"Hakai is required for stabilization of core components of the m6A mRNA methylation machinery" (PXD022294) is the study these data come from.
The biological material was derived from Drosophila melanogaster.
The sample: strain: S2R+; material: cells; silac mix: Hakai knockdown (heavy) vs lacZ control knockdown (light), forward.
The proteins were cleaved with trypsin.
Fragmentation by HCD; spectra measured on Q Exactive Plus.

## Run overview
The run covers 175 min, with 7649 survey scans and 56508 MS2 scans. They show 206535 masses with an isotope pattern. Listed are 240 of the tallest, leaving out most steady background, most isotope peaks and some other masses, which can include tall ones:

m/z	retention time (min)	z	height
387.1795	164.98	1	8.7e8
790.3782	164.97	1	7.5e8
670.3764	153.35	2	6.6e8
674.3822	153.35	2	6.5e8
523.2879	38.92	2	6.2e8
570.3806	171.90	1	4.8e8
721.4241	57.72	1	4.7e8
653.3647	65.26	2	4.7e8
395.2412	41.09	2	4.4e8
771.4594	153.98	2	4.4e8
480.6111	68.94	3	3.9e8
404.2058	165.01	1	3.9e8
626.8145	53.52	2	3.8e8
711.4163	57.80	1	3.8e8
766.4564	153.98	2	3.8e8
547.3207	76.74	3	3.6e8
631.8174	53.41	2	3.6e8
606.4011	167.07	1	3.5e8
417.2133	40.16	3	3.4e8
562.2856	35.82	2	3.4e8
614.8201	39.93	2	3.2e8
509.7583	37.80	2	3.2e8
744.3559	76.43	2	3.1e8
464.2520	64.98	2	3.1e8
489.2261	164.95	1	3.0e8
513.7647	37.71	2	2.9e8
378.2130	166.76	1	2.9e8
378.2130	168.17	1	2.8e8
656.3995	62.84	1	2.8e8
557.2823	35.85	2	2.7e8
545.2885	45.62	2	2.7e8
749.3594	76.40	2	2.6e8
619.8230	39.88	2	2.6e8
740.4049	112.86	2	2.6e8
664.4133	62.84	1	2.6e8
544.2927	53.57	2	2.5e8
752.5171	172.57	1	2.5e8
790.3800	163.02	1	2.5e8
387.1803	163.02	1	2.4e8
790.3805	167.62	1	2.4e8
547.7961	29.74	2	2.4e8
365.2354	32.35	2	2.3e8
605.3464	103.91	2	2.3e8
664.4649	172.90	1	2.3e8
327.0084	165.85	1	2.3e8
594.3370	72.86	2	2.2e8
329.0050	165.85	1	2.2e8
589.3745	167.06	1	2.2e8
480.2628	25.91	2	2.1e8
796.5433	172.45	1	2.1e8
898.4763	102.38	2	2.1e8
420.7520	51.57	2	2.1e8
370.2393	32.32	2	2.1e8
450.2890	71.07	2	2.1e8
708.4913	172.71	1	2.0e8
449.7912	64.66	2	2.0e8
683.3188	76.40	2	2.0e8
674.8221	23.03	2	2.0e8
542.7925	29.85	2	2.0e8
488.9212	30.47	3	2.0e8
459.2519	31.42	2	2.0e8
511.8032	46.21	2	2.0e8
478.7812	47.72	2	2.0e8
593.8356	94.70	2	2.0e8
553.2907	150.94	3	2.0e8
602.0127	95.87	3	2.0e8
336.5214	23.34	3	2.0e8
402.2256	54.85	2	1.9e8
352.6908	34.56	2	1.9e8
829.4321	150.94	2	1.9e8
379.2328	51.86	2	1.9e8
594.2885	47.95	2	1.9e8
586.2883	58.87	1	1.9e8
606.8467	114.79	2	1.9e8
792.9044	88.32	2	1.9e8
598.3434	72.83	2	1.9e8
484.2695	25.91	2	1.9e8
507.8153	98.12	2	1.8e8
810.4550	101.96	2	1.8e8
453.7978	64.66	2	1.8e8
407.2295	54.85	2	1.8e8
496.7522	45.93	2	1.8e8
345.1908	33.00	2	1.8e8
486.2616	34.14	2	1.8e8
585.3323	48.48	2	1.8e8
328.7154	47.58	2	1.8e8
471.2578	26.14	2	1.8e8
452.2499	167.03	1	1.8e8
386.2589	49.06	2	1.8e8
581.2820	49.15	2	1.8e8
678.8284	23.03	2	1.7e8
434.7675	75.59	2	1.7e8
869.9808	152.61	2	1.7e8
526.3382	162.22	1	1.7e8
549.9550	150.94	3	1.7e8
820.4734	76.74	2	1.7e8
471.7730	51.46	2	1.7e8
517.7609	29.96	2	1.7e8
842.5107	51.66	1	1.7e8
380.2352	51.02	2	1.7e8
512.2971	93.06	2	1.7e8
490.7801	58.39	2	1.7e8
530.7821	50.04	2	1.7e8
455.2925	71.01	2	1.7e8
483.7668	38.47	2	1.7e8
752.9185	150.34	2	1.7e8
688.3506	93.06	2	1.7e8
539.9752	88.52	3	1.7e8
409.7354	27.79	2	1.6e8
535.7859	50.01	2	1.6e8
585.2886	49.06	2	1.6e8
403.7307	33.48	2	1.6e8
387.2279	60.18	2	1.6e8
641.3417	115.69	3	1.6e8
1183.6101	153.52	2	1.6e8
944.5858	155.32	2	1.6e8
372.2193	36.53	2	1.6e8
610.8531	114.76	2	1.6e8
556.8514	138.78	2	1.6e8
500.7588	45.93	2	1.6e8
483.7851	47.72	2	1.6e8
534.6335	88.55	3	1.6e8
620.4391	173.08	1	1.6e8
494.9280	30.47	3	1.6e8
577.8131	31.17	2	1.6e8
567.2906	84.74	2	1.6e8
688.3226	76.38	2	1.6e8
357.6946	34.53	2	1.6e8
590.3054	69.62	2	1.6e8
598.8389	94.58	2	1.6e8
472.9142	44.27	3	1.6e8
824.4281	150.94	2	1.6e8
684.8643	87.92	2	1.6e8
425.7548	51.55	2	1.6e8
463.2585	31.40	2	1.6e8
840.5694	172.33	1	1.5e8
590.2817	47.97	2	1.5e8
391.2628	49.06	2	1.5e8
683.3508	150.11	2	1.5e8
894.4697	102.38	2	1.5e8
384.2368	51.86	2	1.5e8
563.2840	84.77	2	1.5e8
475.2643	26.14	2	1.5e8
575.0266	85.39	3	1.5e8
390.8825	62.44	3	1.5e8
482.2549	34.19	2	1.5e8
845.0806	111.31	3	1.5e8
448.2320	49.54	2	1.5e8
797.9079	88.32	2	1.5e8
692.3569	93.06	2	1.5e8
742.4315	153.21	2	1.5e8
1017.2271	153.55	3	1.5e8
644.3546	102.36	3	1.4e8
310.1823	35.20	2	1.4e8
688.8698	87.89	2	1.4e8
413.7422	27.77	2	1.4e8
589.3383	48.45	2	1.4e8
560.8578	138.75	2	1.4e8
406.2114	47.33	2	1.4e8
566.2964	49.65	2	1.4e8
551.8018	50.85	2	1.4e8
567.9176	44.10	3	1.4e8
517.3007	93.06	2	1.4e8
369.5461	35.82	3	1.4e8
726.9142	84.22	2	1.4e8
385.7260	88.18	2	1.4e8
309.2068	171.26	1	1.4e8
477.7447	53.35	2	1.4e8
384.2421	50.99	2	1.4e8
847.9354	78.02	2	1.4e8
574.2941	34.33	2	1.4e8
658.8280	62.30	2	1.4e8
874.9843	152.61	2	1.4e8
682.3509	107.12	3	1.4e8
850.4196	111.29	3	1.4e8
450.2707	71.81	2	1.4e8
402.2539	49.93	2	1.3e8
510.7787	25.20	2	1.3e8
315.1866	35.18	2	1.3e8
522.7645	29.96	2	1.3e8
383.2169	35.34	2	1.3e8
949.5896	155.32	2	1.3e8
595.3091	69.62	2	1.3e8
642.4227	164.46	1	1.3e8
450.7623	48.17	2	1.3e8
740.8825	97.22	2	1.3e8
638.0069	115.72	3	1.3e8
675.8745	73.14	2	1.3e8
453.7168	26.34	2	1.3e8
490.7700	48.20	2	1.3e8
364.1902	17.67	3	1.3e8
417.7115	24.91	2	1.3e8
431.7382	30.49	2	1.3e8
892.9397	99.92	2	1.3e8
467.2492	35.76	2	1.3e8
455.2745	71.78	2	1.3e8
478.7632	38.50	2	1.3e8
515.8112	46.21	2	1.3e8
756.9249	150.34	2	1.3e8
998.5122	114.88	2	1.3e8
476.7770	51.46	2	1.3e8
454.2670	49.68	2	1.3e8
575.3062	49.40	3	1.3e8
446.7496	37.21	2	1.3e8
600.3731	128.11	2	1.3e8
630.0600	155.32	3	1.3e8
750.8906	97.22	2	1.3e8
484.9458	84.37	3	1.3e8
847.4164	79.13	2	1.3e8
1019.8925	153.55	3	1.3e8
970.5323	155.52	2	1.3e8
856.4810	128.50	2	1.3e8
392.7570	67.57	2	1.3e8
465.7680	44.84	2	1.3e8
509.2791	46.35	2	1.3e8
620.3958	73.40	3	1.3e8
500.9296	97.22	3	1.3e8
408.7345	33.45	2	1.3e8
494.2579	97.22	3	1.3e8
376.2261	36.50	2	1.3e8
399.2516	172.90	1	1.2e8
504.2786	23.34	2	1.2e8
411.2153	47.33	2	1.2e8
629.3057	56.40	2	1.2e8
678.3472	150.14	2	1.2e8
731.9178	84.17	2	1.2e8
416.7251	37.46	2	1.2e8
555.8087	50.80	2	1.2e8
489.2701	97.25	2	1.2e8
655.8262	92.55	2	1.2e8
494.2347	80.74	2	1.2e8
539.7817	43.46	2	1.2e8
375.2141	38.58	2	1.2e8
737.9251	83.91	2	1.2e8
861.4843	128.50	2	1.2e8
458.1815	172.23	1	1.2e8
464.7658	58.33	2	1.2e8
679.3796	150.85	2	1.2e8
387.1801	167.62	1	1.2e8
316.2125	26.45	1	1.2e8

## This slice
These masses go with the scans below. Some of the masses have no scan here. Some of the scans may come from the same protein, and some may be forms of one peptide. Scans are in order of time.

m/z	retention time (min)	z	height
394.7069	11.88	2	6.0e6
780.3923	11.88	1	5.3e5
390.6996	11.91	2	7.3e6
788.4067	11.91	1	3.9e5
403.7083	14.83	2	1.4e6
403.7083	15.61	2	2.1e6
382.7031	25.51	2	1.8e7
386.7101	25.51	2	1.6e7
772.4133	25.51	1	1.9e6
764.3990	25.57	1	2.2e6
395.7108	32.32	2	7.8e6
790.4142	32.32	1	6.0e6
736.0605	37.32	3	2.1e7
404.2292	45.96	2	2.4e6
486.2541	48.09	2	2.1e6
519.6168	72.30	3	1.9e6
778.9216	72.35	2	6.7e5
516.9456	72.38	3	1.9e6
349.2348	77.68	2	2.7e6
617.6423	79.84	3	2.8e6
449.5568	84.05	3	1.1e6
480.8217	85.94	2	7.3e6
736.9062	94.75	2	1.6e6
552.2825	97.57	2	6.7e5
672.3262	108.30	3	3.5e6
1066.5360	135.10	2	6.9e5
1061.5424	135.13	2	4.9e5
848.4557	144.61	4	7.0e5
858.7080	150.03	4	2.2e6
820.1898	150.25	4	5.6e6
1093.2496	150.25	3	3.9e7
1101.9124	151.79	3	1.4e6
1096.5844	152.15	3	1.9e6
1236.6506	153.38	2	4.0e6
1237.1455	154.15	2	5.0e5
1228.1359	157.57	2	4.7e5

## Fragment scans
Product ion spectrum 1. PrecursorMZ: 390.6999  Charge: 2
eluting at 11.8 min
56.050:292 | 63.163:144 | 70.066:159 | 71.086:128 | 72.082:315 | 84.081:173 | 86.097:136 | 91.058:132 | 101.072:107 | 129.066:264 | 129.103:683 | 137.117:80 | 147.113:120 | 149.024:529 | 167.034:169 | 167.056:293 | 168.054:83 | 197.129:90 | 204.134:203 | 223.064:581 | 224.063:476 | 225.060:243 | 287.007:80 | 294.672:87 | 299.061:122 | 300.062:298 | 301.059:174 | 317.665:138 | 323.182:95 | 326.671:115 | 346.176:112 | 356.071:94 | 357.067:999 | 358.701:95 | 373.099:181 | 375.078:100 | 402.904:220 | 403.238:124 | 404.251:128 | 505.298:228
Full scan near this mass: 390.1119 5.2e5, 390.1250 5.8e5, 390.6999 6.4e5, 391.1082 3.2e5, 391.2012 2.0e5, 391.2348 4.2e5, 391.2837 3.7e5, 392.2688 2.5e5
Matched peaks: 84.08: K-NH3 immonium | 86.10: L/I immonium | 101.07: a2 | 129.07: b2 | 204.13: y2 | 294.67: y6-CH4SO(2+) | 317.67: y6-H2O(2+) | 326.67: y6(2+) | 346.18: y7-H2O(2+) | 358.70: precursor-CH4SO(2+) | 404.25: y4 | 505.30: y5
Top candidate: AGM[Oxidation]TSLKG (0.98)

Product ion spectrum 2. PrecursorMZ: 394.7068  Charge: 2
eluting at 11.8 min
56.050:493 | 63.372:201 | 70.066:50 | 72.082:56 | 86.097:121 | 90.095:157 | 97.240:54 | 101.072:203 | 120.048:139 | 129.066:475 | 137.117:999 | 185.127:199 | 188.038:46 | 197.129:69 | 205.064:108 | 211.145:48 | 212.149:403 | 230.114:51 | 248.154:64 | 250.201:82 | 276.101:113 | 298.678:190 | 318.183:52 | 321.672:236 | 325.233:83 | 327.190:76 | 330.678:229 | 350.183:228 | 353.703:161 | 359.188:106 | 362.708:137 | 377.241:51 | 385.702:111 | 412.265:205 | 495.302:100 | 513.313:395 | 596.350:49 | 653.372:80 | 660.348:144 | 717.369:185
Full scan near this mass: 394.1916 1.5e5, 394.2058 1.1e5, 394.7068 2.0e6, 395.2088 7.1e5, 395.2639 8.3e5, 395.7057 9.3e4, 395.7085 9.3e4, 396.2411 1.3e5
Relative to scan 1, the neutral mass is about 8.01 Da heavier. The peaks in common include that scan's b2. Moved by the same mass, divided by the ion's charge: scan 1's y2 to 212.15, y4 to 412.27, y5 to 513.31, y6(2+) to 330.68.
Matched peaks: 86.10: L/I immonium | 101.07: a2 | 129.07: b2 | 205.06: int(GM[Oxidation]) | 212.15: y2 | 248.15: y5-H2O(2+) | 250.20: int(LK[Label:13C(6)15N(2)]) | 276.10: b3 | 298.68: y6-CH4SO(2+) | 321.67: y6-H2O(2+) | 325.23: y3 | 327.19: y7-CH4SO(2+) | 330.68: y6(2+) | 350.18: y7-H2O(2+) | 359.19: y7(2+) | 362.71: precursor-CH4SO(2+) | 385.70: precursor-H2O(2+) | 412.27: y4 | 495.30: y5-H2O | 513.31: y5 | 596.35: y6-CH4SO | 653.37: y7-CH4SO | 660.35: y6 | 717.37: y7
Top candidate: AGM[Oxidation]TSLK[Label:13C(6)15N(2)]G (0.99)

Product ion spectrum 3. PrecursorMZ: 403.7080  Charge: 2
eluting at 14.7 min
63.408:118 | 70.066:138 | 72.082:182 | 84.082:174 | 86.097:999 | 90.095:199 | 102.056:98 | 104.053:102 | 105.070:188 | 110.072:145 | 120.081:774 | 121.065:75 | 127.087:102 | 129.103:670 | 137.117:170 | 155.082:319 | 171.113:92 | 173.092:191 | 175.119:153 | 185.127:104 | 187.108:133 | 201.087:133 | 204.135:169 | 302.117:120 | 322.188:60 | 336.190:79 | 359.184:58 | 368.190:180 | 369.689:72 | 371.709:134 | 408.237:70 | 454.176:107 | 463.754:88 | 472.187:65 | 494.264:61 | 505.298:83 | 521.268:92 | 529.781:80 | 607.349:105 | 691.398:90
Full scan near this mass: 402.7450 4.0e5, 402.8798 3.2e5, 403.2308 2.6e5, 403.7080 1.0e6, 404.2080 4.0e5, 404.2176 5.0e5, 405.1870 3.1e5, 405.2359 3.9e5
Matched peaks: 70.07: a1 | 84.08: K-NH3 immonium | 86.10: L/I immonium | 104.05: M immonium | 127.09: a2 | 155.08: b2 | 187.11: y2-NH3 | 204.14: y2 | 302.12: b3 | 371.71: precursor-CH4SO(2+) | 472.19: b5-H2O | 505.30: y5
Top candidate: [Delta:H(2)C(2)]-AGM[Oxidation]TSLKG (0.30)

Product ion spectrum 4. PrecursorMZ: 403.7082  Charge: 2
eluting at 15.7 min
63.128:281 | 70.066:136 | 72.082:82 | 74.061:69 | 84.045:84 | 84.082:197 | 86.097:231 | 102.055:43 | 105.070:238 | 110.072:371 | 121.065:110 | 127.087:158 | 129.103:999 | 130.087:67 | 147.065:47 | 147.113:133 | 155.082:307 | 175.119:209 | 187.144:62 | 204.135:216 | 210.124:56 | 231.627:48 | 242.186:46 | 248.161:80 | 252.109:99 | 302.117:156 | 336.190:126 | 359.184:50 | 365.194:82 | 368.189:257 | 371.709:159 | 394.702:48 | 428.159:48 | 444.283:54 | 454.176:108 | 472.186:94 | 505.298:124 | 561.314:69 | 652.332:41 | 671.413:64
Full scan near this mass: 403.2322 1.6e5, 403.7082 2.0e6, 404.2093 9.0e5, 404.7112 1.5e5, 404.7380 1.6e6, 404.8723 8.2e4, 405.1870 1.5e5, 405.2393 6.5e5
Matched peaks: 70.07: a1 | 74.06: T immonium | 84.08: K-NH3 immonium | 86.10: L/I immonium | 127.09: a2 | 155.08: b2 | 204.14: y2 | 302.12: b3 | 371.71: precursor-CH4SO(2+) | 394.70: precursor-H2O(2+) | 472.19: b5-H2O | 505.30: y5 | 652.33: y6
Top candidate: [Delta:H(2)C(2)]-AGM[Oxidation]TSLKG (0.35)

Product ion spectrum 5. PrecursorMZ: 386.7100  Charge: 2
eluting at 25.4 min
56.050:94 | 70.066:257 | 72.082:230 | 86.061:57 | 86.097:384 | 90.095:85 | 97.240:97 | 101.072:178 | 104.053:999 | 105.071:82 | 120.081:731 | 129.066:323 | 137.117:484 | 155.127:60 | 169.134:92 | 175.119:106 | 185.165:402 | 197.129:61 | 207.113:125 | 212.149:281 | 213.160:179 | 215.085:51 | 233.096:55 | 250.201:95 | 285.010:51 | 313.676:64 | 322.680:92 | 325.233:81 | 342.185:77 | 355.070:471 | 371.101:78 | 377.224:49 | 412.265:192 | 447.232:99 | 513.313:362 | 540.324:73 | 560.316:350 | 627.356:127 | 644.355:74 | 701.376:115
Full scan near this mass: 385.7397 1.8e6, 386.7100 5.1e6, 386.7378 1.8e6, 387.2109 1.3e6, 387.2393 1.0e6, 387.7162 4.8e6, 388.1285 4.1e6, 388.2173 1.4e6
Relative to scan 2, this peptide measures about 15.99 Da lighter. Shared peaks include scan 2's b2, y2, y3, y4 and y5. Shifted by that mass, divided by the ion's charge: that scan's y6 to 644.36, y6(2+) to 322.68, y7 to 701.38.
Matched peaks: 86.10: L/I immonium | 101.07: a2 | 104.05: M immonium | 129.07: b2 | 212.15: y2 | 215.09: int(MT-H2O) | 233.10: int(MT) | 250.20: int(LK[Label:13C(6)15N(2)]) | 313.68: y6-H2O(2+) | 322.68: y6(2+) | 325.23: y3 | 342.19: y7-H2O(2+) | 412.27: y4 | 513.31: y5 | 644.36: y6 | 701.38: y7
Top candidate: AGMTSLK[Label:13C(6)15N(2)]G (0.99)

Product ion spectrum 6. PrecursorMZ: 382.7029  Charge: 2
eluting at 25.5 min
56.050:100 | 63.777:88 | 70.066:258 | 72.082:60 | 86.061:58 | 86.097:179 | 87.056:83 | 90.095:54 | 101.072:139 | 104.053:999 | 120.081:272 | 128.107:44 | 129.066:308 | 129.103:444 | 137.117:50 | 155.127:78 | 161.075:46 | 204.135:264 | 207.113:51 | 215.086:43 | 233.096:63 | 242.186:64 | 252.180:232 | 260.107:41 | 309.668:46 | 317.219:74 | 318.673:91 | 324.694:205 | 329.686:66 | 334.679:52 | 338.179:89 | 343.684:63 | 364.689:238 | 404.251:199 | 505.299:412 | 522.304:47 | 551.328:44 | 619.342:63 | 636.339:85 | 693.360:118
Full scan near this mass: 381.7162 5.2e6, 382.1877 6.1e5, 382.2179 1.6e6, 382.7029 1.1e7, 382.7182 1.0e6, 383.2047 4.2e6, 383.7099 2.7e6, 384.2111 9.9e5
Relative to scan 5, this peptide measures about 8.01 Da lighter. Shared peaks include scan 5's b2. Moved by the same mass: that scan's y2 to 204.14, y3 to 317.22, y4 to 404.25, y5 to 505.30, y6 to 636.34.
Matched peaks: 86.10: L/I immonium | 101.07: a2 | 104.05: M immonium | 129.07: b2 | 204.14: y2 | 215.09: int(MT-H2O) | 233.10: int(MT) | 242.19: int(LK) | 260.11: b3 | 309.67: y6-H2O(2+) | 317.22: y3 | 318.67: y6(2+) | 338.18: y7-H2O(2+) | 404.25: y4 | 505.30: y5 | 636.34: y6 | 693.36: y7
Top candidate: AGMTSLKG (0.99)

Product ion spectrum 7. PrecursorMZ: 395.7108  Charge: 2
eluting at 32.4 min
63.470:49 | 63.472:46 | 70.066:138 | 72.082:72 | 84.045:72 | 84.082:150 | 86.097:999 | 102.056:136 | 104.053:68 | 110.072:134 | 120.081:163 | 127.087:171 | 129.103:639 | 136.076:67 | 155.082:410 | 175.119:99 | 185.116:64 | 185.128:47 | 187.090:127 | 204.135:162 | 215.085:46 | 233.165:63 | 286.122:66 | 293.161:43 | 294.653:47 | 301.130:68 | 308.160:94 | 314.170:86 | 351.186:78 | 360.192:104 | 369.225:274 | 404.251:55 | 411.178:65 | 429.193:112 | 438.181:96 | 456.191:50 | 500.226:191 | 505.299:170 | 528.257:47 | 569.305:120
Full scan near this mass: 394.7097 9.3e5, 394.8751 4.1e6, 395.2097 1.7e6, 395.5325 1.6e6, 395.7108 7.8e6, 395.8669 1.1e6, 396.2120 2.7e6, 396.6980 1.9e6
Relative to scan 6, this peptide measures about 26.02 Da heavier. Recurring here: scan 6's y2, y4 and y5. Shifted by that mass: scan 6's b2 to 155.08, b3 to 286.12.
Matched peaks: 70.07: a1 | 84.08: K-NH3 immonium | 86.10: L/I immonium | 104.05: M immonium | 127.09: a2 | 155.08: b2 | 204.14: y2 | 286.12: b3 | 404.25: y4 | 456.19: b5-H2O | 505.30: y5
Top candidate: [Delta:H(2)C(2)]-AGMTSLKG (0.85)

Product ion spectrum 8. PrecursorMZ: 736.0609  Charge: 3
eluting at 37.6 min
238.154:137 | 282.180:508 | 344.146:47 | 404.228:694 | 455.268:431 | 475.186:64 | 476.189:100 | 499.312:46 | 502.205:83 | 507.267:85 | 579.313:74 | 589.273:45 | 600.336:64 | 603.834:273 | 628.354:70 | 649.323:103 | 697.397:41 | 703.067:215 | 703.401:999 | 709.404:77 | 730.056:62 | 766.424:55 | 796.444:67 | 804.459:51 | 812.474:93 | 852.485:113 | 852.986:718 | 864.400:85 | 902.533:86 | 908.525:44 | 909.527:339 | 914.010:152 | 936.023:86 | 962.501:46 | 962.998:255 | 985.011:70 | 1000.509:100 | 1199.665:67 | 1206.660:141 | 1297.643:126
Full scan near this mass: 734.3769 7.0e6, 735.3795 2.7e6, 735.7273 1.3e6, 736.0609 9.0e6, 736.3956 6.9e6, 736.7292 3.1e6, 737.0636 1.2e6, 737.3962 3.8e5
Matched peaks: no ion series assigned
Top candidate: unknown

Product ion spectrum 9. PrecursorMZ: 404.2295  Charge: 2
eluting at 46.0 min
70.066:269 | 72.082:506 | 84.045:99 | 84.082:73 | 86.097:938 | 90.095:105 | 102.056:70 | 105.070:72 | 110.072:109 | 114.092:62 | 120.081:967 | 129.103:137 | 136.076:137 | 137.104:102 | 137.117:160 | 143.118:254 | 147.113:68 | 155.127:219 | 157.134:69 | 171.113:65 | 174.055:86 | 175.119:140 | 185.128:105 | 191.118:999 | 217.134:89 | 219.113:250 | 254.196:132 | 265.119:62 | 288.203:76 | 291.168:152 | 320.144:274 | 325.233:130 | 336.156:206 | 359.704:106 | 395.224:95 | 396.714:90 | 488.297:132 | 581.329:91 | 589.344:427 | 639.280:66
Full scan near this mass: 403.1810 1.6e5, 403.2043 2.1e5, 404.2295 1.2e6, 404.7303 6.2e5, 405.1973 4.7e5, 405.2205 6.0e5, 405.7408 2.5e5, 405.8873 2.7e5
Matched peaks: 72.08: V immonium | 120.08: F immonium | 136.08: Y immonium | 137.12: y1-H2O | 143.12: int(AV-CO) | 155.13: y1 | 171.11: int(AV) | 191.12: a2 | 219.11: b2 | 254.20: y2 | 265.12: int(TY) | 325.23: y3 | 336.16: int(TYA) | 359.70: y6-H2O(2+) | 395.22: precursor-H2O(2+) | 488.30: y4 | 589.34: y5
Top candidate: AFTYAVK[Label:13C(6)15N(2)] (0.99)

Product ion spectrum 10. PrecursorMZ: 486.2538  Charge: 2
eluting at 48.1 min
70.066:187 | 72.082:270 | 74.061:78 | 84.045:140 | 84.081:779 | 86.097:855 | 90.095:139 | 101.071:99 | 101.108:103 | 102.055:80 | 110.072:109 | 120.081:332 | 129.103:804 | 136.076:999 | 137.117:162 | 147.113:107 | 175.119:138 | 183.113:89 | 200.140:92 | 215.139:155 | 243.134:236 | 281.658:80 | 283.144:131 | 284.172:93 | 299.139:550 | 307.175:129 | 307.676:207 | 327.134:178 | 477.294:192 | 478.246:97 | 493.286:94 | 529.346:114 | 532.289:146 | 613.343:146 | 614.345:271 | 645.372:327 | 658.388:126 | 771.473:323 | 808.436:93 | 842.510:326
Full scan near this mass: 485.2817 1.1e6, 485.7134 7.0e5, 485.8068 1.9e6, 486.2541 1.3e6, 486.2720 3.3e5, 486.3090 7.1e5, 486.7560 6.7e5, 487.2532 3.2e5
Matched peaks: 74.06: T immonium | 84.08: K-NH3 immonium | 86.10: L/I immonium | 101.11: K immonium | 110.07: H immonium | 120.08: F immonium | 129.10: y1-H2O | 136.08: Y immonium | 147.11: y1 | 284.17: y2 | 299.14: a2 | 327.13: b2 | 532.29: y4 | 645.37: y5 | 808.44: y6
Top candidate: YYIFTHK (0.99)
Probably mixed in: KALELQIR (2+), giving 175.12: y1 | 200.14: b2 | 529.35: y4 | 658.39: y5 | 771.47: y6 | 842.51: y7

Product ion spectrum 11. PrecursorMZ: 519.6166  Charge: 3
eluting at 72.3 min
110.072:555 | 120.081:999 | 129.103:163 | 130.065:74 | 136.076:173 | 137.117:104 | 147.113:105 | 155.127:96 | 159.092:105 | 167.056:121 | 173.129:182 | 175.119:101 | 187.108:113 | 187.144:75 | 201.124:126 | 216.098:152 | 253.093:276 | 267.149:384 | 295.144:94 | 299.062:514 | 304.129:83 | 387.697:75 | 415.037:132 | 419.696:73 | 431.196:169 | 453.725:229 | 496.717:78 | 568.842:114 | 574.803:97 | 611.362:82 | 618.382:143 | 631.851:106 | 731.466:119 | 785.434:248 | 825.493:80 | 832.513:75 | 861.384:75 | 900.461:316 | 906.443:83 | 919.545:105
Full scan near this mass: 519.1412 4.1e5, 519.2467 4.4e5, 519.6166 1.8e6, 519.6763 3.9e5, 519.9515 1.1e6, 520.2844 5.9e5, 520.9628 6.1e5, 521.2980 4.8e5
Matched peaks: 110.07: H immonium | 120.08: F immonium | 137.12: y1-H2O | 155.13: y1 | 267.15: a2 | 295.14: b2 | 618.38: y5 | 631.85: y11(2+) | 731.47: y6 | 832.51: y7 | 919.55: y8
Top candidate: FFSQQSTLVNHIK[Label:13C(6)15N(2)] (0.95)

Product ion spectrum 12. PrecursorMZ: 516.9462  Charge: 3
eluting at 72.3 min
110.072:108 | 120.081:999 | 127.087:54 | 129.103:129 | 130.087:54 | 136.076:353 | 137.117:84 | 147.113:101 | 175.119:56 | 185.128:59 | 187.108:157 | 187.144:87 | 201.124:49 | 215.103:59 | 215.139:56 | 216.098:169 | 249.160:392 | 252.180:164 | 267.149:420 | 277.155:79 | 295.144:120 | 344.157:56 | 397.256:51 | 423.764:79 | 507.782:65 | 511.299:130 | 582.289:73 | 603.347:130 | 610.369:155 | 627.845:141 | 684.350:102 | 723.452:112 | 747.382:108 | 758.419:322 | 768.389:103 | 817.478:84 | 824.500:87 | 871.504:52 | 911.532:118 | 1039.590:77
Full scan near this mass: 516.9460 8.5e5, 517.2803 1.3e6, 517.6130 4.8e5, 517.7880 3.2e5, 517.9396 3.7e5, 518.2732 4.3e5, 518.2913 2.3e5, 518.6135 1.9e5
Against scan 11, the neutral mass is about 8.01 Da lighter. Shared peaks include that scan's b2. Shifted by that mass: scan 11's y1 to 147.11, y5 to 610.37, y6 to 723.45, y7 to 824.50, y8 to 911.53.
Matched peaks: 110.07: H immonium | 120.08: F immonium | 129.10: y1-H2O | 130.09: y1-NH3 | 147.11: y1 | 187.14: int(TL-CO) | 215.14: int(TL) | 216.10: int(SQ) | 267.15: a2 | 295.14: b2 | 344.16: int(SQQ) | 397.26: y3 | 511.30: y4 | 610.37: y5 | 627.85: y11(2+) | 723.45: y6 | 824.50: y7 | 911.53: y8 | 1039.59: y9
Top candidate: FFSQQSTLVNHIK (0.99)

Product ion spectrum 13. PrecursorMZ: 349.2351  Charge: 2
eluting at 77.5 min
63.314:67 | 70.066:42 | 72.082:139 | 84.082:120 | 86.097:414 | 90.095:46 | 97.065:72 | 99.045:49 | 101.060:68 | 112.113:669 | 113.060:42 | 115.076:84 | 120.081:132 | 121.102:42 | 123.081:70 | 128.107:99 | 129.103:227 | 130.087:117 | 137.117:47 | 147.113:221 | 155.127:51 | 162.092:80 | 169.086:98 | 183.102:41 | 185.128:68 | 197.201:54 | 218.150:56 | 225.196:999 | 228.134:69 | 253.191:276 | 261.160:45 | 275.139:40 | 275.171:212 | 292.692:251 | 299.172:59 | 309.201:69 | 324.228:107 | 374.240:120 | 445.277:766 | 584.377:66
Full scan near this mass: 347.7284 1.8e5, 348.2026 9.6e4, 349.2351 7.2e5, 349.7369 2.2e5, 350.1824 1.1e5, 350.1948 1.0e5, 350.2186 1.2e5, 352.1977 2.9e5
Matched peaks: no ion series assigned
Top candidate: none found

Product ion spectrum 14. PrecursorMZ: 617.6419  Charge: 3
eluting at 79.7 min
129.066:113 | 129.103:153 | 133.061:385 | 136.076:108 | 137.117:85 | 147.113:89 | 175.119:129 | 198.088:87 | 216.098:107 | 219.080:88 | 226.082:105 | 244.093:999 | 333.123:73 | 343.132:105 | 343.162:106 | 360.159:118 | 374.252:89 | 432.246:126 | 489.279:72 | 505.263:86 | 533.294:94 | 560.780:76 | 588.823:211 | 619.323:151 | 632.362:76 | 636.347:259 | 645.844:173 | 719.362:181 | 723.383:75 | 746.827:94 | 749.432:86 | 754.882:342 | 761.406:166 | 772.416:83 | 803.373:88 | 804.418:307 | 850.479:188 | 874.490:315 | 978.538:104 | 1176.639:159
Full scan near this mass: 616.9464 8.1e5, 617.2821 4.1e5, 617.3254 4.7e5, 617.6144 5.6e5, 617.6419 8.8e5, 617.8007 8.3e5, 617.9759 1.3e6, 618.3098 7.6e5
Matched peaks: no ion series assigned
Top candidate: no confident match

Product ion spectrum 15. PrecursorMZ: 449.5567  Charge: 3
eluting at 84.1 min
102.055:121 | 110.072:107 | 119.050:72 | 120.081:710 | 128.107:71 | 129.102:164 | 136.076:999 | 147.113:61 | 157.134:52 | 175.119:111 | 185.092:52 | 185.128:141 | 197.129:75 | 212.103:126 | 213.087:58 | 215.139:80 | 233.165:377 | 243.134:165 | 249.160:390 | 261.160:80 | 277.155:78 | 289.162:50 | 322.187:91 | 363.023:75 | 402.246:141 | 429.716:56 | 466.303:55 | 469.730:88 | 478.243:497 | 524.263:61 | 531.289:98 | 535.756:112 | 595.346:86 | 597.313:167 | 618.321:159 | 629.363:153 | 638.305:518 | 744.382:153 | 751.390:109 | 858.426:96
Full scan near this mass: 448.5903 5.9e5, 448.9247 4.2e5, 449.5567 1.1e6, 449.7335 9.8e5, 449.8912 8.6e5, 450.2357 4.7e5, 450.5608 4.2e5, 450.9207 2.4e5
Matched peaks: 110.07: H immonium | 120.08: F immonium | 136.08: Y immonium | 185.09: int(DP-CO) | 185.13: y1 | 212.10: int(PN) | 213.09: int(DP) | 249.16: a2 | 277.16: b2 | 322.19: y2 | 429.72: y6(2+) | 469.73: y7-NH3(2+) | 478.24: y7(2+) | 535.76: y8(2+) | 597.31: y4 | 744.38: y5 | 858.43: y6
Top candidate: YLDPNFFQHR[Label:13C(6)15N(4)] (0.99)

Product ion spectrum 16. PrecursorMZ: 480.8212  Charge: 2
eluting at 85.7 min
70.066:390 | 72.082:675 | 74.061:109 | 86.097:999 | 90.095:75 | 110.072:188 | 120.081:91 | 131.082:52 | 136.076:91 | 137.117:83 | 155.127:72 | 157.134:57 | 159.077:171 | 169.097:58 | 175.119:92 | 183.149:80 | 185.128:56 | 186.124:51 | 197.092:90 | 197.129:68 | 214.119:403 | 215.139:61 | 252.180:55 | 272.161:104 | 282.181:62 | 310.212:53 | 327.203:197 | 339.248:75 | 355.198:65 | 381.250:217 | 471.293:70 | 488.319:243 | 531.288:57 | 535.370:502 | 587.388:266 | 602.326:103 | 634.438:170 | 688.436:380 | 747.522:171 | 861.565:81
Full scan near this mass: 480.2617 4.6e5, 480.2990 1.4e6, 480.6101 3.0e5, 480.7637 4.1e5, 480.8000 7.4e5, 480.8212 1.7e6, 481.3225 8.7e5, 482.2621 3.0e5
Matched peaks: no ion series assigned
Top candidate: unassigned

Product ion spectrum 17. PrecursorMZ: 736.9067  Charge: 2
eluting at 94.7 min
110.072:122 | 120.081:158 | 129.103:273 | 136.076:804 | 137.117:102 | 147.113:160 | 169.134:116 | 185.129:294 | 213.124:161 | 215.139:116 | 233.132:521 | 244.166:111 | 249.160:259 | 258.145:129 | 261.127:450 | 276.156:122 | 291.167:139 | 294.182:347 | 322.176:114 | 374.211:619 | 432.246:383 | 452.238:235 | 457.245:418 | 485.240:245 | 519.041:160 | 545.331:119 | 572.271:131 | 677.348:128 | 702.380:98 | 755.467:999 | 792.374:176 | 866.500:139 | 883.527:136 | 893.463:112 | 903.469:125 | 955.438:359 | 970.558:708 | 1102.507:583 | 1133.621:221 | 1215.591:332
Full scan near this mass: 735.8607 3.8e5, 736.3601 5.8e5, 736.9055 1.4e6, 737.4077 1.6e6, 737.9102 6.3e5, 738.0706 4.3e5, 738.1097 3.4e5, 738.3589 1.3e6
Matched peaks: 129.10: y1-H2O | 136.08: Y immonium | 147.11: y1 | 258.15: y2-H2O | 276.16: y2 | 322.18: b3-H2O | 374.21: int(PLY) | 432.25: y4 | 485.24: b4-H2O | 545.33: y5 | 572.27: b5-H2O | 755.47: y7 | 866.50: y8-NH3 | 883.53: y8 | 970.56: y9 | 1133.62: y10
Top candidate: EPLYSQPLIGVEK (0.99)

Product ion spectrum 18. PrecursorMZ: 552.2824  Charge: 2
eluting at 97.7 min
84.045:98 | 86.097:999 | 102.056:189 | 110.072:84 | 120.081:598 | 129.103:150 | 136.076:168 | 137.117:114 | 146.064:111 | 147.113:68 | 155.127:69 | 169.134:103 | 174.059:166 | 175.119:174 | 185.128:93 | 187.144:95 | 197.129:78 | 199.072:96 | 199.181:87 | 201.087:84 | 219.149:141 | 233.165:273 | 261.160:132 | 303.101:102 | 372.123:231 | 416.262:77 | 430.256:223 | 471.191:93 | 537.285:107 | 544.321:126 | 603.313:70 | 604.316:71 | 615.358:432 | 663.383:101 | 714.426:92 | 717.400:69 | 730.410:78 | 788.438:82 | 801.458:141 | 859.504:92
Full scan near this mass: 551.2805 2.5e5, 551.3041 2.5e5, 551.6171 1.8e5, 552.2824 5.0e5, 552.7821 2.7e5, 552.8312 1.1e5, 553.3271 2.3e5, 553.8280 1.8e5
Matched peaks: 84.05: E-H2O immonium | 86.10: L/I immonium | 102.06: E immonium | 146.06: a1 | 174.06: b1 | 175.12: y1 | 303.10: b2 | 372.12: b3-H2O | 416.26: y3 | 471.19: b4-H2O | 544.32: y4 | 615.36: y5 | 714.43: y6 | 801.46: y7
Top candidate: [Acetyl]-MESVAQQLR (0.99)

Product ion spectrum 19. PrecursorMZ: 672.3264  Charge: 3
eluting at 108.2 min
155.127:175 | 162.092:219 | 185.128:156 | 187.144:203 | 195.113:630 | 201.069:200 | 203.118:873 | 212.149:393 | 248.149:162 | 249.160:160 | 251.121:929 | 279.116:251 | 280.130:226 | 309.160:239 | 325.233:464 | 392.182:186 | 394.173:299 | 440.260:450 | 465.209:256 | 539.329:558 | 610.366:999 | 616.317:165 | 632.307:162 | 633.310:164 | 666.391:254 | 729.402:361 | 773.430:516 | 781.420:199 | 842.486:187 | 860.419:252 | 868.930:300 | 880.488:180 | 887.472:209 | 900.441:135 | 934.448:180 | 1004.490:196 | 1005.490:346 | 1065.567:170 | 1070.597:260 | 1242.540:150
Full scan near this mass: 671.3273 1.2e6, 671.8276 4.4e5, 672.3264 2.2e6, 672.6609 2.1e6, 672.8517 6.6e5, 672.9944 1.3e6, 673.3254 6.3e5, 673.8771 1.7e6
Matched peaks: no ion series assigned
Top candidate: no confident match

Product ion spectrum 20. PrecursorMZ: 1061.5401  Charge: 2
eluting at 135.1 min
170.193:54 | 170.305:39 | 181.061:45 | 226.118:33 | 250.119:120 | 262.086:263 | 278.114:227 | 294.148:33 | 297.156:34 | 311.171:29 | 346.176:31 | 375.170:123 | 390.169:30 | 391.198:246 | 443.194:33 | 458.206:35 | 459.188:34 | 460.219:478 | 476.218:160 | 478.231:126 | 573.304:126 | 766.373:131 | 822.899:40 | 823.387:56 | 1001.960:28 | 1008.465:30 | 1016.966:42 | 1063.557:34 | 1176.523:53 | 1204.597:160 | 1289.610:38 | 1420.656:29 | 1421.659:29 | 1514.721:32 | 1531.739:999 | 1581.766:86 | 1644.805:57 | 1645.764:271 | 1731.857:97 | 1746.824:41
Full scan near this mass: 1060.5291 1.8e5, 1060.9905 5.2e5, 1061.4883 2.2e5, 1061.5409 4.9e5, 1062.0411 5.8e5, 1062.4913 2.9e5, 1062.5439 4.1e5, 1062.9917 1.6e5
Matched peaks: 250.12: a2 | 278.11: b2 | 391.20: b3 | 460.22: b4-H2O | 478.23: b4 | 573.30: b5-H2O | 766.37: y13(2+) | 1204.60: y10 | 1514.72: y13-NH3 | 1531.74: y13 | 1731.86: y15
Top candidate: NYISIPTEPVQELENYGR (0.85)

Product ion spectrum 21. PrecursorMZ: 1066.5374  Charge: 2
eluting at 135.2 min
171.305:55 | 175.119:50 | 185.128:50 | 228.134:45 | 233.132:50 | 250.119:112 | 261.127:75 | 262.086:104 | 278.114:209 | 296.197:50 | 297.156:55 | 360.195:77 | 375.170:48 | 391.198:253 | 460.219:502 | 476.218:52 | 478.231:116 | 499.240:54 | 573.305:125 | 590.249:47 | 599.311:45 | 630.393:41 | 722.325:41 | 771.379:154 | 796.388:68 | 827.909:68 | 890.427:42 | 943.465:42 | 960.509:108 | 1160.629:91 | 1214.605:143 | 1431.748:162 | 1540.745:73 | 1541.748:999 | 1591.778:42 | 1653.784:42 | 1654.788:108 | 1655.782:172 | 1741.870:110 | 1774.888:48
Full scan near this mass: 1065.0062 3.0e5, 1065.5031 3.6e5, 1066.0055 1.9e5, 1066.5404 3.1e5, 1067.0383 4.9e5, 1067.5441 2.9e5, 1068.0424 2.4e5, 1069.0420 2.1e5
Relative to scan 20, this peptide measures about 9.99 Da heavier. The peaks in common include scan 20's b2, b3 and b4. Shifted by that mass, divided by the ion's charge: scan 20's y10 to 1214.61, y13 to 1541.75, y13(2+) to 771.38, y15 to 1741.87.
Matched peaks: 185.13: y1 | 228.13: int(VQ) | 250.12: a2 | 278.11: b2 | 391.20: b3 | 460.22: b4-H2O | 478.23: b4 | 573.31: b5-H2O | 771.38: y13(2+) | 890.43: y7 | 1214.61: y10 | 1541.75: y13 | 1741.87: y15
Top candidate: NYISIPTEPVQELENYGR[Label:13C(6)15N(4)] (0.90)

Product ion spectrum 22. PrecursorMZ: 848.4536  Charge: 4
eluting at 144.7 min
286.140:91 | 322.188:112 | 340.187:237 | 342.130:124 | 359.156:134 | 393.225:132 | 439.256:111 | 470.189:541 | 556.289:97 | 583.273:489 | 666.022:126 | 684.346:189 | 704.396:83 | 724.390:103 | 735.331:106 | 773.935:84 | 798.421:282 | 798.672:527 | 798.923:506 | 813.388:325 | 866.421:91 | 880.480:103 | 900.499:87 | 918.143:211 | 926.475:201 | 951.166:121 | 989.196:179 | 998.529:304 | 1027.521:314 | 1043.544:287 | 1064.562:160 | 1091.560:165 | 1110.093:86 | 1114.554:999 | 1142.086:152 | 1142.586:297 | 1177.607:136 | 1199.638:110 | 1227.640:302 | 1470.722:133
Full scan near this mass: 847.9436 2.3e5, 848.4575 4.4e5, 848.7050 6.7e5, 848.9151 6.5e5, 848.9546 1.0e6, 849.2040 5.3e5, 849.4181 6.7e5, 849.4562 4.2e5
Matched peaks: 666.02: y17(3+) | 798.42: y29(4+) | 798.67: y29(4+) 13C | 798.92: y29(4+) 13C2 | 880.48: y7 | 918.14: y25(3+) | 951.17: y26(3+) | 998.53: y17(2+) | 1043.54: y8 | 1091.56: y19(2+) | 1110.09: y20-CH4SO(2+) | 1142.09: y20(2+) | 1142.59: y20(2+) 13C | 1177.61: y21(2+) | 1199.64: y10
Top candidate: LSPELVGLDLATGEPM[Oxidation]KPVDLGVYDN[Deamidated]YIVKK (0.65)

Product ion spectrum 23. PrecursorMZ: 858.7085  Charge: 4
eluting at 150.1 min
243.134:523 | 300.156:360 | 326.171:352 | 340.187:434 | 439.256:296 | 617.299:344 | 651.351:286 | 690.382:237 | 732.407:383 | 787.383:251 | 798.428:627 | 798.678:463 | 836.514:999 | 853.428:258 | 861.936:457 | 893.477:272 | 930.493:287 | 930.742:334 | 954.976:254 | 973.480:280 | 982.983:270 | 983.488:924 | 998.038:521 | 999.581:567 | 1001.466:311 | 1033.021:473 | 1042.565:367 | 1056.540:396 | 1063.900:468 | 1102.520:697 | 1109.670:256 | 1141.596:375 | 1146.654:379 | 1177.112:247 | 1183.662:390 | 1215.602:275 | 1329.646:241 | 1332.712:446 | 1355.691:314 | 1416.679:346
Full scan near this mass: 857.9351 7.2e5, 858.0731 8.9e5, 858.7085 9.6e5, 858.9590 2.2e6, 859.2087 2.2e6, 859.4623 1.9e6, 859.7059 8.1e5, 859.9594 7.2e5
Matched peaks: 243.13: b2 | 340.19: b3 | 998.04: y17(2+) | 1042.57: y8 | 1063.90: y29(3+) | 1141.60: y20(2+) | 1177.11: y21(2+)
Top candidate: [Acetyl]-LSPELVGLDLATGEPM[Oxidation]KPVDLGVYDNYIVKK (0.30)

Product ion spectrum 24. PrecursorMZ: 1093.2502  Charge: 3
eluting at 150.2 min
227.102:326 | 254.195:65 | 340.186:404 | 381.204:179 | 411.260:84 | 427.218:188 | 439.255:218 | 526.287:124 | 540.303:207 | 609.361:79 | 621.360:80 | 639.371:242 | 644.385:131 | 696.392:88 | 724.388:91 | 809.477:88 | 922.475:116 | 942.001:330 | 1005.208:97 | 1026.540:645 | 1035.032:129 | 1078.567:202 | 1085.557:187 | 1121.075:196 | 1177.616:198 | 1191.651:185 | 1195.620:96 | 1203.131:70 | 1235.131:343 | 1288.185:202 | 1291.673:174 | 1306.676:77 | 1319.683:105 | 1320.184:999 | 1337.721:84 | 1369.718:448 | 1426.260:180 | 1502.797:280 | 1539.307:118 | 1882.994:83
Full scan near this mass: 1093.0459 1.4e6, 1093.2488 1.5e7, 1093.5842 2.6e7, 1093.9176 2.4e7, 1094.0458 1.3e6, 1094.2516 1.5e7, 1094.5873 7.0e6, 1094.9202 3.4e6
Matched peaks: 227.10: int(PE) | 254.20: y2 | 340.19: int(PEL) | 381.20: int(PM[Oxidation]K[Label:13C(6)15N(2)]) | 427.22: b4 | 439.26: int(PELV) | 540.30: b5 | 609.36: int(PELVGL) | 621.36: b6-H2O | 639.37: b6 | 644.39: y5 | 696.39: b7 | 809.48: b8 | 922.48: y7 | 942.00: y16(2+) | 1026.54: y28(3+) | 1035.03: y18(2+) | 1078.57: y9 | 1085.56: y19(2+) | 1121.08: y20(2+) | 1177.62: y21(2+) | 1191.65: y10 | 1203.13: y22-CH4SO(2+) | 1235.13: y22(2+) | 1288.19: y24-CH4SO(2+) | 1291.67: y23(2+) | 1306.68: y11 | 1320.18: y24(2+) | 1337.72: y25-CH4SO(2+) | 1369.72: y25(2+) | 1426.26: y26(2+) | 1502.80: y13 | 1539.31: y28(2+) | 1882.99: y16
Top candidate: LSPELVGLDLATGEPM[Oxidation]K[Label:13C(6)15N(2)]PVDLGVYDNYIVK[Label:13C(6)15N(2)] (0.99)

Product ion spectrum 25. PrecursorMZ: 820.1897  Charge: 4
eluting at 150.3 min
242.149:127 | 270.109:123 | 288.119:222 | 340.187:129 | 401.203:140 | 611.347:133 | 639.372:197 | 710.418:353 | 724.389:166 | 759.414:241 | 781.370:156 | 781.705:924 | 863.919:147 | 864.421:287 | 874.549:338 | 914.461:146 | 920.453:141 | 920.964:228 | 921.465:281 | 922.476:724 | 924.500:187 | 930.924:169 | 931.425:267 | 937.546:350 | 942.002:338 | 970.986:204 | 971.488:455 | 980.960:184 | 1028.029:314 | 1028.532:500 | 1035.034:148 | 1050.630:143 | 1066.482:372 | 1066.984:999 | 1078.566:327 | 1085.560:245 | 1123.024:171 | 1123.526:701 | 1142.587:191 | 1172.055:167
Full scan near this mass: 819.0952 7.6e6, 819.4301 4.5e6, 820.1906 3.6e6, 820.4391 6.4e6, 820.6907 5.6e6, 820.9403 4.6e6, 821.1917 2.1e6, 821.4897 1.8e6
Same neutral mass as scan 24, at another charge and at about the same time. Recurring here: that scan's b6, y7, y9, y16(2+), y18(2+) and y19(2+).
Matched peaks: 270.11: int(TGE-H2O) | 288.12: int(TGE) | 340.19: int(PEL) | 401.20: int(DLAT) | 639.37: b6 | 759.41: y6 | 922.48: y7 | 924.50: b9 | 942.00: y16(2+) | 1035.03: y18(2+) | 1078.57: y9 | 1085.56: y19(2+)
Top candidate: LSPELVGLDLATGEPM[Oxidation]K[Label:13C(6)15N(2)]PVDLGVYDNYIVK[Label:13C(6)15N(2)] (0.90)

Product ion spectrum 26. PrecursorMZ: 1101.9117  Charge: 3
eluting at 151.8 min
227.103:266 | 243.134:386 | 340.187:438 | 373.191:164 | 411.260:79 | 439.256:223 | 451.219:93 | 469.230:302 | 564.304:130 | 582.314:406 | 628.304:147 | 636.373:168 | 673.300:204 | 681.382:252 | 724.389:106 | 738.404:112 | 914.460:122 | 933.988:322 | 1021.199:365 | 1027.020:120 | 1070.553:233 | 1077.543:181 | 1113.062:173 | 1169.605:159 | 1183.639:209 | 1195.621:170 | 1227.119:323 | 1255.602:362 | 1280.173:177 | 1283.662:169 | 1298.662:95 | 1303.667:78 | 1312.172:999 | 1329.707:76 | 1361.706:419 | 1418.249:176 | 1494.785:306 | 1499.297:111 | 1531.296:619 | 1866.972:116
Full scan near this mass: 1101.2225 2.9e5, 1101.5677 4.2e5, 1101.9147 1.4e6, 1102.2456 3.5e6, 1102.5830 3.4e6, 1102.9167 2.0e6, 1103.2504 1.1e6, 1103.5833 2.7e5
Matched peaks: 227.10: int(PE) | 243.13: b2 | 340.19: b3 | 373.19: int(PM[Oxidation]K) | 439.26: int(PELV) | 451.22: b4-H2O | 469.23: b4 | 564.30: b5-H2O | 582.31: b5 | 636.37: y5 | 681.38: b6 | 738.40: b7 | 914.46: y7 | 933.99: y16(2+) | 1021.20: y28(3+) | 1027.02: y18(2+) | 1070.55: y9 | 1077.54: y19(2+) | 1113.06: y20(2+) | 1169.61: y21(2+) | 1183.64: y10 | 1195.62: b23(2+) | 1227.12: y22(2+) | 1280.17: y24-CH4SO(2+) | 1283.66: y23(2+) | 1298.66: y11 | 1303.67: y24-NH3(2+) | 1312.17: y24(2+) | 1329.71: y25-CH4SO(2+) | 1361.71: y25(2+) | 1418.25: y26(2+) | 1494.79: y13 | 1499.30: y28-CH4SO(2+) | 1531.30: y28(2+) | 1866.97: y16
Top candidate: [Acetyl]-LSPELVGLDLATGEPM[Oxidation]KPVDLGVYDNYIVK (0.70)

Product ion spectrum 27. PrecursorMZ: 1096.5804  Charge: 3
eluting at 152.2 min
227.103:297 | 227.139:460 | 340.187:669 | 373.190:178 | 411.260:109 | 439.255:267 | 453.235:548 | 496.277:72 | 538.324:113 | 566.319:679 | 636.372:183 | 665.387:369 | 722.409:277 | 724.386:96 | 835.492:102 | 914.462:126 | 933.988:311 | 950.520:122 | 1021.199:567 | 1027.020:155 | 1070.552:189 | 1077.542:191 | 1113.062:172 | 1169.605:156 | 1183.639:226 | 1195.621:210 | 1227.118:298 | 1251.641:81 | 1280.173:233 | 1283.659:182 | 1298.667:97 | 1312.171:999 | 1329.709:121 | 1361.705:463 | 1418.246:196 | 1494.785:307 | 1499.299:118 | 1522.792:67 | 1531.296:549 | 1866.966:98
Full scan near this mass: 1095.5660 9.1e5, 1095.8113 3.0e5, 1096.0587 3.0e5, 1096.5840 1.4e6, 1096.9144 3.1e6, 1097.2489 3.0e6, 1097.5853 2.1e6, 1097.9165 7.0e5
Matched peaks: 227.10: int(PE) | 227.14: b2 | 340.19: int(PEL) | 373.19: int(PM[Oxidation]K) | 439.26: int(PELV) | 453.24: b4 | 496.28: int(PELVG) | 538.32: a5 | 566.32: b5 | 636.37: y5 | 665.39: b6 | 722.41: b7 | 835.49: b8 | 914.46: y7 | 933.99: y16(2+) | 950.52: b9 | 1021.20: y28(3+) | 1027.02: y18(2+) | 1070.55: y9 | 1077.54: y19(2+) | 1113.06: y20(2+) | 1169.61: y21(2+) | 1183.64: y10 | 1227.12: y22(2+) | 1280.17: y24-CH4SO(2+) | 1283.66: y23(2+) | 1298.67: y11 | 1312.17: y24(2+) | 1329.71: y25-CH4SO(2+) | 1361.71: y25(2+) | 1418.25: y26(2+) | 1494.79: y13 | 1499.30: y28-CH4SO(2+) | 1522.79: y28-NH3(2+) | 1531.30: y28(2+) | 1866.97: y16
Top candidate: [Delta:H(2)C(2)]-LSPELVGLDLATGEPM[Oxidation]KPVDLGVYDNYIVK (0.90)

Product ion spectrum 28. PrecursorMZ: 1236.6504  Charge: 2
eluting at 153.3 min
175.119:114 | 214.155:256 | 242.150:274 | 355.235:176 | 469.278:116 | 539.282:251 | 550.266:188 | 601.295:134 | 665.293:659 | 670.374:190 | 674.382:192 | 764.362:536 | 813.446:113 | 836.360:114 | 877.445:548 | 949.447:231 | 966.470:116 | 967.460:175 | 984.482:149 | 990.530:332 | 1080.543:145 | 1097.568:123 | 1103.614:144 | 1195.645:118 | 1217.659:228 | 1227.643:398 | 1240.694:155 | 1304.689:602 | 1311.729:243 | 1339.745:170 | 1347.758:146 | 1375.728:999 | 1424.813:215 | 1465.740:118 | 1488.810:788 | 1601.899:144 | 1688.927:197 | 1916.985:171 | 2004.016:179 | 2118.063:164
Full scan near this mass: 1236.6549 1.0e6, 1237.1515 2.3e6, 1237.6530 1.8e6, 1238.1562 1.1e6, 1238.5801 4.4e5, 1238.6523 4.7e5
Matched peaks: 175.12: y1 | 214.16: a2 | 242.15: b2 | 355.24: b3 | 469.28: b4 | 539.28: b5-NH3 | 550.27: y4 | 601.30: y5-CH4SO | 665.29: y5 | 764.36: y6 | 813.45: y7-CH4SO | 877.45: y7 | 966.47: b8-H2O | 967.46: b8-NH3 | 984.48: b8 | 990.53: y8 | 1080.54: b9-NH3 | 1097.57: b9 | 1103.61: y9 | 1217.66: y10 | 1227.64: precursor-H2O(2+) | 1240.69: y11-CH4SO | 1304.69: y11 | 1311.73: y12-CH4SO | 1375.73: y12 | 1424.81: y13-CH4SO | 1465.74: b13-NH3 | 1488.81: y13 | 1601.90: y14 | 1688.93: y15 | 1916.99: y16 | 2004.02: y17 | 2118.06: y18
Top candidate: QILNSC[Nethylmaleimide]SIIASNLLLVDEVM[Oxidation]R (0.99)

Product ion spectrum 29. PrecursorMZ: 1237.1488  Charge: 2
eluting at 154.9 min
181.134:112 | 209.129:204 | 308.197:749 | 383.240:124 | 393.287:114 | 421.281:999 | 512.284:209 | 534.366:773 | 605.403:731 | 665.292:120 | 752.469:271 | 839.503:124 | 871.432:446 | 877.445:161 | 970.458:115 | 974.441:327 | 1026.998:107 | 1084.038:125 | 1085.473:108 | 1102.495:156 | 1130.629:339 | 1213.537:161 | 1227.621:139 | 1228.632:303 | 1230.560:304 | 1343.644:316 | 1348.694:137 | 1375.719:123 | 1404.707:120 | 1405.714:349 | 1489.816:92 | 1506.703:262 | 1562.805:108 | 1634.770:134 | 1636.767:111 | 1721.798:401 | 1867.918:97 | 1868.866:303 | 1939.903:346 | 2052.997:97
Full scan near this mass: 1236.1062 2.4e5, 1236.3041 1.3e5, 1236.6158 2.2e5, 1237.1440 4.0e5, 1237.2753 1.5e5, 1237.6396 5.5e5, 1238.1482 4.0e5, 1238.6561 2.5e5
Matched peaks: 665.29: y5 | 877.45: y7 | 1227.62: precursor-H2O(2+) | 1375.72: y12
Top candidate: QILNSC[Nethylmaleimide]SIIASNLLLVDEVM[Oxidation]R at M+1 (0.55)

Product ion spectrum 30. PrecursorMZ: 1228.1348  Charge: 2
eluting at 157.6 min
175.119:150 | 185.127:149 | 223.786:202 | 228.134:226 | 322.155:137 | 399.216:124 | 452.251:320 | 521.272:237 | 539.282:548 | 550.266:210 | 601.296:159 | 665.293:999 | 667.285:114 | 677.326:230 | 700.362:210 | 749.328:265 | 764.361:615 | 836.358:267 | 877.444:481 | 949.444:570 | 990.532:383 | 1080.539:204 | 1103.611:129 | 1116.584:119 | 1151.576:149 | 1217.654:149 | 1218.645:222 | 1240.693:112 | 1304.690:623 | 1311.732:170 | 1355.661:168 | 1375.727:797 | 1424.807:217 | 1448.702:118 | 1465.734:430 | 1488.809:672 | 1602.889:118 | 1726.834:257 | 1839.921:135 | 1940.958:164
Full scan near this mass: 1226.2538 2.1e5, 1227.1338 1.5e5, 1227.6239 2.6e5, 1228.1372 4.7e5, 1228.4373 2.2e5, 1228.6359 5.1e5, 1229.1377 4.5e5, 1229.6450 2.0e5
Against scan 28, the neutral mass is about 17.03 Da lighter. Shared peaks include scan 28's y6, y7, y8, y9, y10, y11, y12 and y13. Moved by the same mass: scan 28's b4 to 452.25, b9 to 1080.54.
Matched peaks: 175.12: y1 | 185.13: int(IA) | 228.13: int(LN) | 322.16: y2 | 452.25: b4 | 521.27: b5-H2O | 539.28: b5 | 550.27: y4 | 601.30: y5-CH4SO | 665.29: y5 | 700.36: y6-CH4SO | 749.33: b6-H2O | 764.36: y6 | 836.36: b7-H2O | 877.44: y7 | 949.44: b8-H2O | 990.53: y8 | 1080.54: b9 | 1103.61: y9 | 1151.58: b10 | 1217.65: y10 | 1240.69: y11-CH4SO | 1304.69: y11 | 1311.73: y12-CH4SO | 1375.73: y12 | 1424.81: y13-CH4SO | 1448.70: b13-NH3 | 1465.73: b13 | 1488.81: y13
Top candidate: [Gln->pyro-Glu]-QILNSC[Nethylmaleimide]SIIASNLLLVDEVM[Oxidation]R (0.99)

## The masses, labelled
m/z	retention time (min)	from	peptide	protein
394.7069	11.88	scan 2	AGM[Oxidation]TSLK[Label:13C(6)15N(2)]G	CCT6
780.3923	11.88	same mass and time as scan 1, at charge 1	AGM[Oxidation]TSLKG	CCT6
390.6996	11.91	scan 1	AGM[Oxidation]TSLKG	CCT6
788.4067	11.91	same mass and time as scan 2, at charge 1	AGM[Oxidation]TSLK[Label:13C(6)15N(2)]G	CCT6
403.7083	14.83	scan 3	[Delta:H(2)C(2)]-AGM[Oxidation]TSLKG (only a guess)	CCT6, if the peptide is right
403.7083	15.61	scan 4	[Delta:H(2)C(2)]-AGM[Oxidation]TSLKG (only a guess)	CCT6, if the peptide is right
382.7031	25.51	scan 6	AGMTSLKG	CCT6
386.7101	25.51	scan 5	AGMTSLK[Label:13C(6)15N(2)]G	CCT6
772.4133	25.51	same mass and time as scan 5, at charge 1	AGMTSLK[Label:13C(6)15N(2)]G	CCT6
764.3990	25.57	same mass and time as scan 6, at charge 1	AGMTSLKG	CCT6
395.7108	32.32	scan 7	[Delta:H(2)C(2)]-AGMTSLKG	CCT6
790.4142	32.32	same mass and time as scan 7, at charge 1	[Delta:H(2)C(2)]-AGMTSLKG	CCT6
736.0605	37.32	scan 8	unlabelled	-
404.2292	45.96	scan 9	AFTYAVK[Label:13C(6)15N(2)]	TM9SF3
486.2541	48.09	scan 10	YYIFTHK	TM9SF3
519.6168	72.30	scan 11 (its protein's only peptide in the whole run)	FFSQQSTLVNHIK[Label:13C(6)15N(2)]	Sag1 (rests on one peptide)
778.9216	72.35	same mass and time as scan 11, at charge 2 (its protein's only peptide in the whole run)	FFSQQSTLVNHIK[Label:13C(6)15N(2)]	Sag1 (rests on one peptide)
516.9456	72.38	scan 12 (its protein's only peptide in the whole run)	FFSQQSTLVNHIK	Sag1 (rests on one peptide)
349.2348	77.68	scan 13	unlabelled	-
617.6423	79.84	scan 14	unlabelled	-
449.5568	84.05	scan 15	YLDPNFFQHR[Label:13C(6)15N(4)]	TM9SF3
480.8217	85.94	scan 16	unlabelled	-
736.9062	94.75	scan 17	EPLYSQPLIGVEK	Zyx
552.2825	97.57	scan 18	[Acetyl]-MESVAQQLR	Zyx
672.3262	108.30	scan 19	unlabelled	-
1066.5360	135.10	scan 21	NYISIPTEPVQELENYGR[Label:13C(6)15N(4)]	Zyx
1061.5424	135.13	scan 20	NYISIPTEPVQELENYGR	Zyx
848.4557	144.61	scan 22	LSPELVGLDLATGEPM[Oxidation]KPVDLGVYDN[Deamidated]YIVKK (uncertain)	CCT6, if the peptide is right
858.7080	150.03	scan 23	[Acetyl]-LSPELVGLDLATGEPM[Oxidation]KPVDLGVYDNYIVKK (only a guess)	CCT6, if the peptide is right
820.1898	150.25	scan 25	LSPELVGLDLATGEPM[Oxidation]K[Label:13C(6)15N(2)]PVDLGVYDNYIVK[Label:13C(6)15N(2)]	CCT6
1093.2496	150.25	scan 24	LSPELVGLDLATGEPM[Oxidation]K[Label:13C(6)15N(2)]PVDLGVYDNYIVK[Label:13C(6)15N(2)]	CCT6
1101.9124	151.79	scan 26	[Acetyl]-LSPELVGLDLATGEPM[Oxidation]KPVDLGVYDNYIVK (uncertain)	CCT6, if the peptide is right
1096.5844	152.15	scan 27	[Delta:H(2)C(2)]-LSPELVGLDLATGEPM[Oxidation]KPVDLGVYDNYIVK	CCT6
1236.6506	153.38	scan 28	QILNSC[Nethylmaleimide]SIIASNLLLVDEVM[Oxidation]R	CCT6
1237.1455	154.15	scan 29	QILNSC[Nethylmaleimide]SIIASNLLLVDEVM[Oxidation]R at M+1 (uncertain)	CCT6, if the peptide is right
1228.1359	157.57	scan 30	[Gln->pyro-Glu]-QILNSC[Nethylmaleimide]SIIASNLLLVDEVM[Oxidation]R	CCT6

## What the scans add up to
- Scans 1, 2, 5, 6, 7, 24, 25, 27, 28 and 30: 3 peptides of Chaperonin containing TCP1 subunit 6 (CCT6, Q9VXQ5). These scans cover residues 474-503 and 505-533 of its 533 residues. Scans 3, 4, 22, 23, 26 and 29 may belong here too.
- Scans 9, 10 and 15: 3 peptides of Transmembrane 9 superfamily member (TM9SF3, Q9VRN1). These scans cover residues 122-128, 156-162 and 214-223 of its 592 residues.
- Scans 17, 18, 20 and 21: 3 peptides of Zyx102 protein (Zyx, Q9N675). These scans cover residues 1-9, 76-88 and 370-387 of its 585 residues.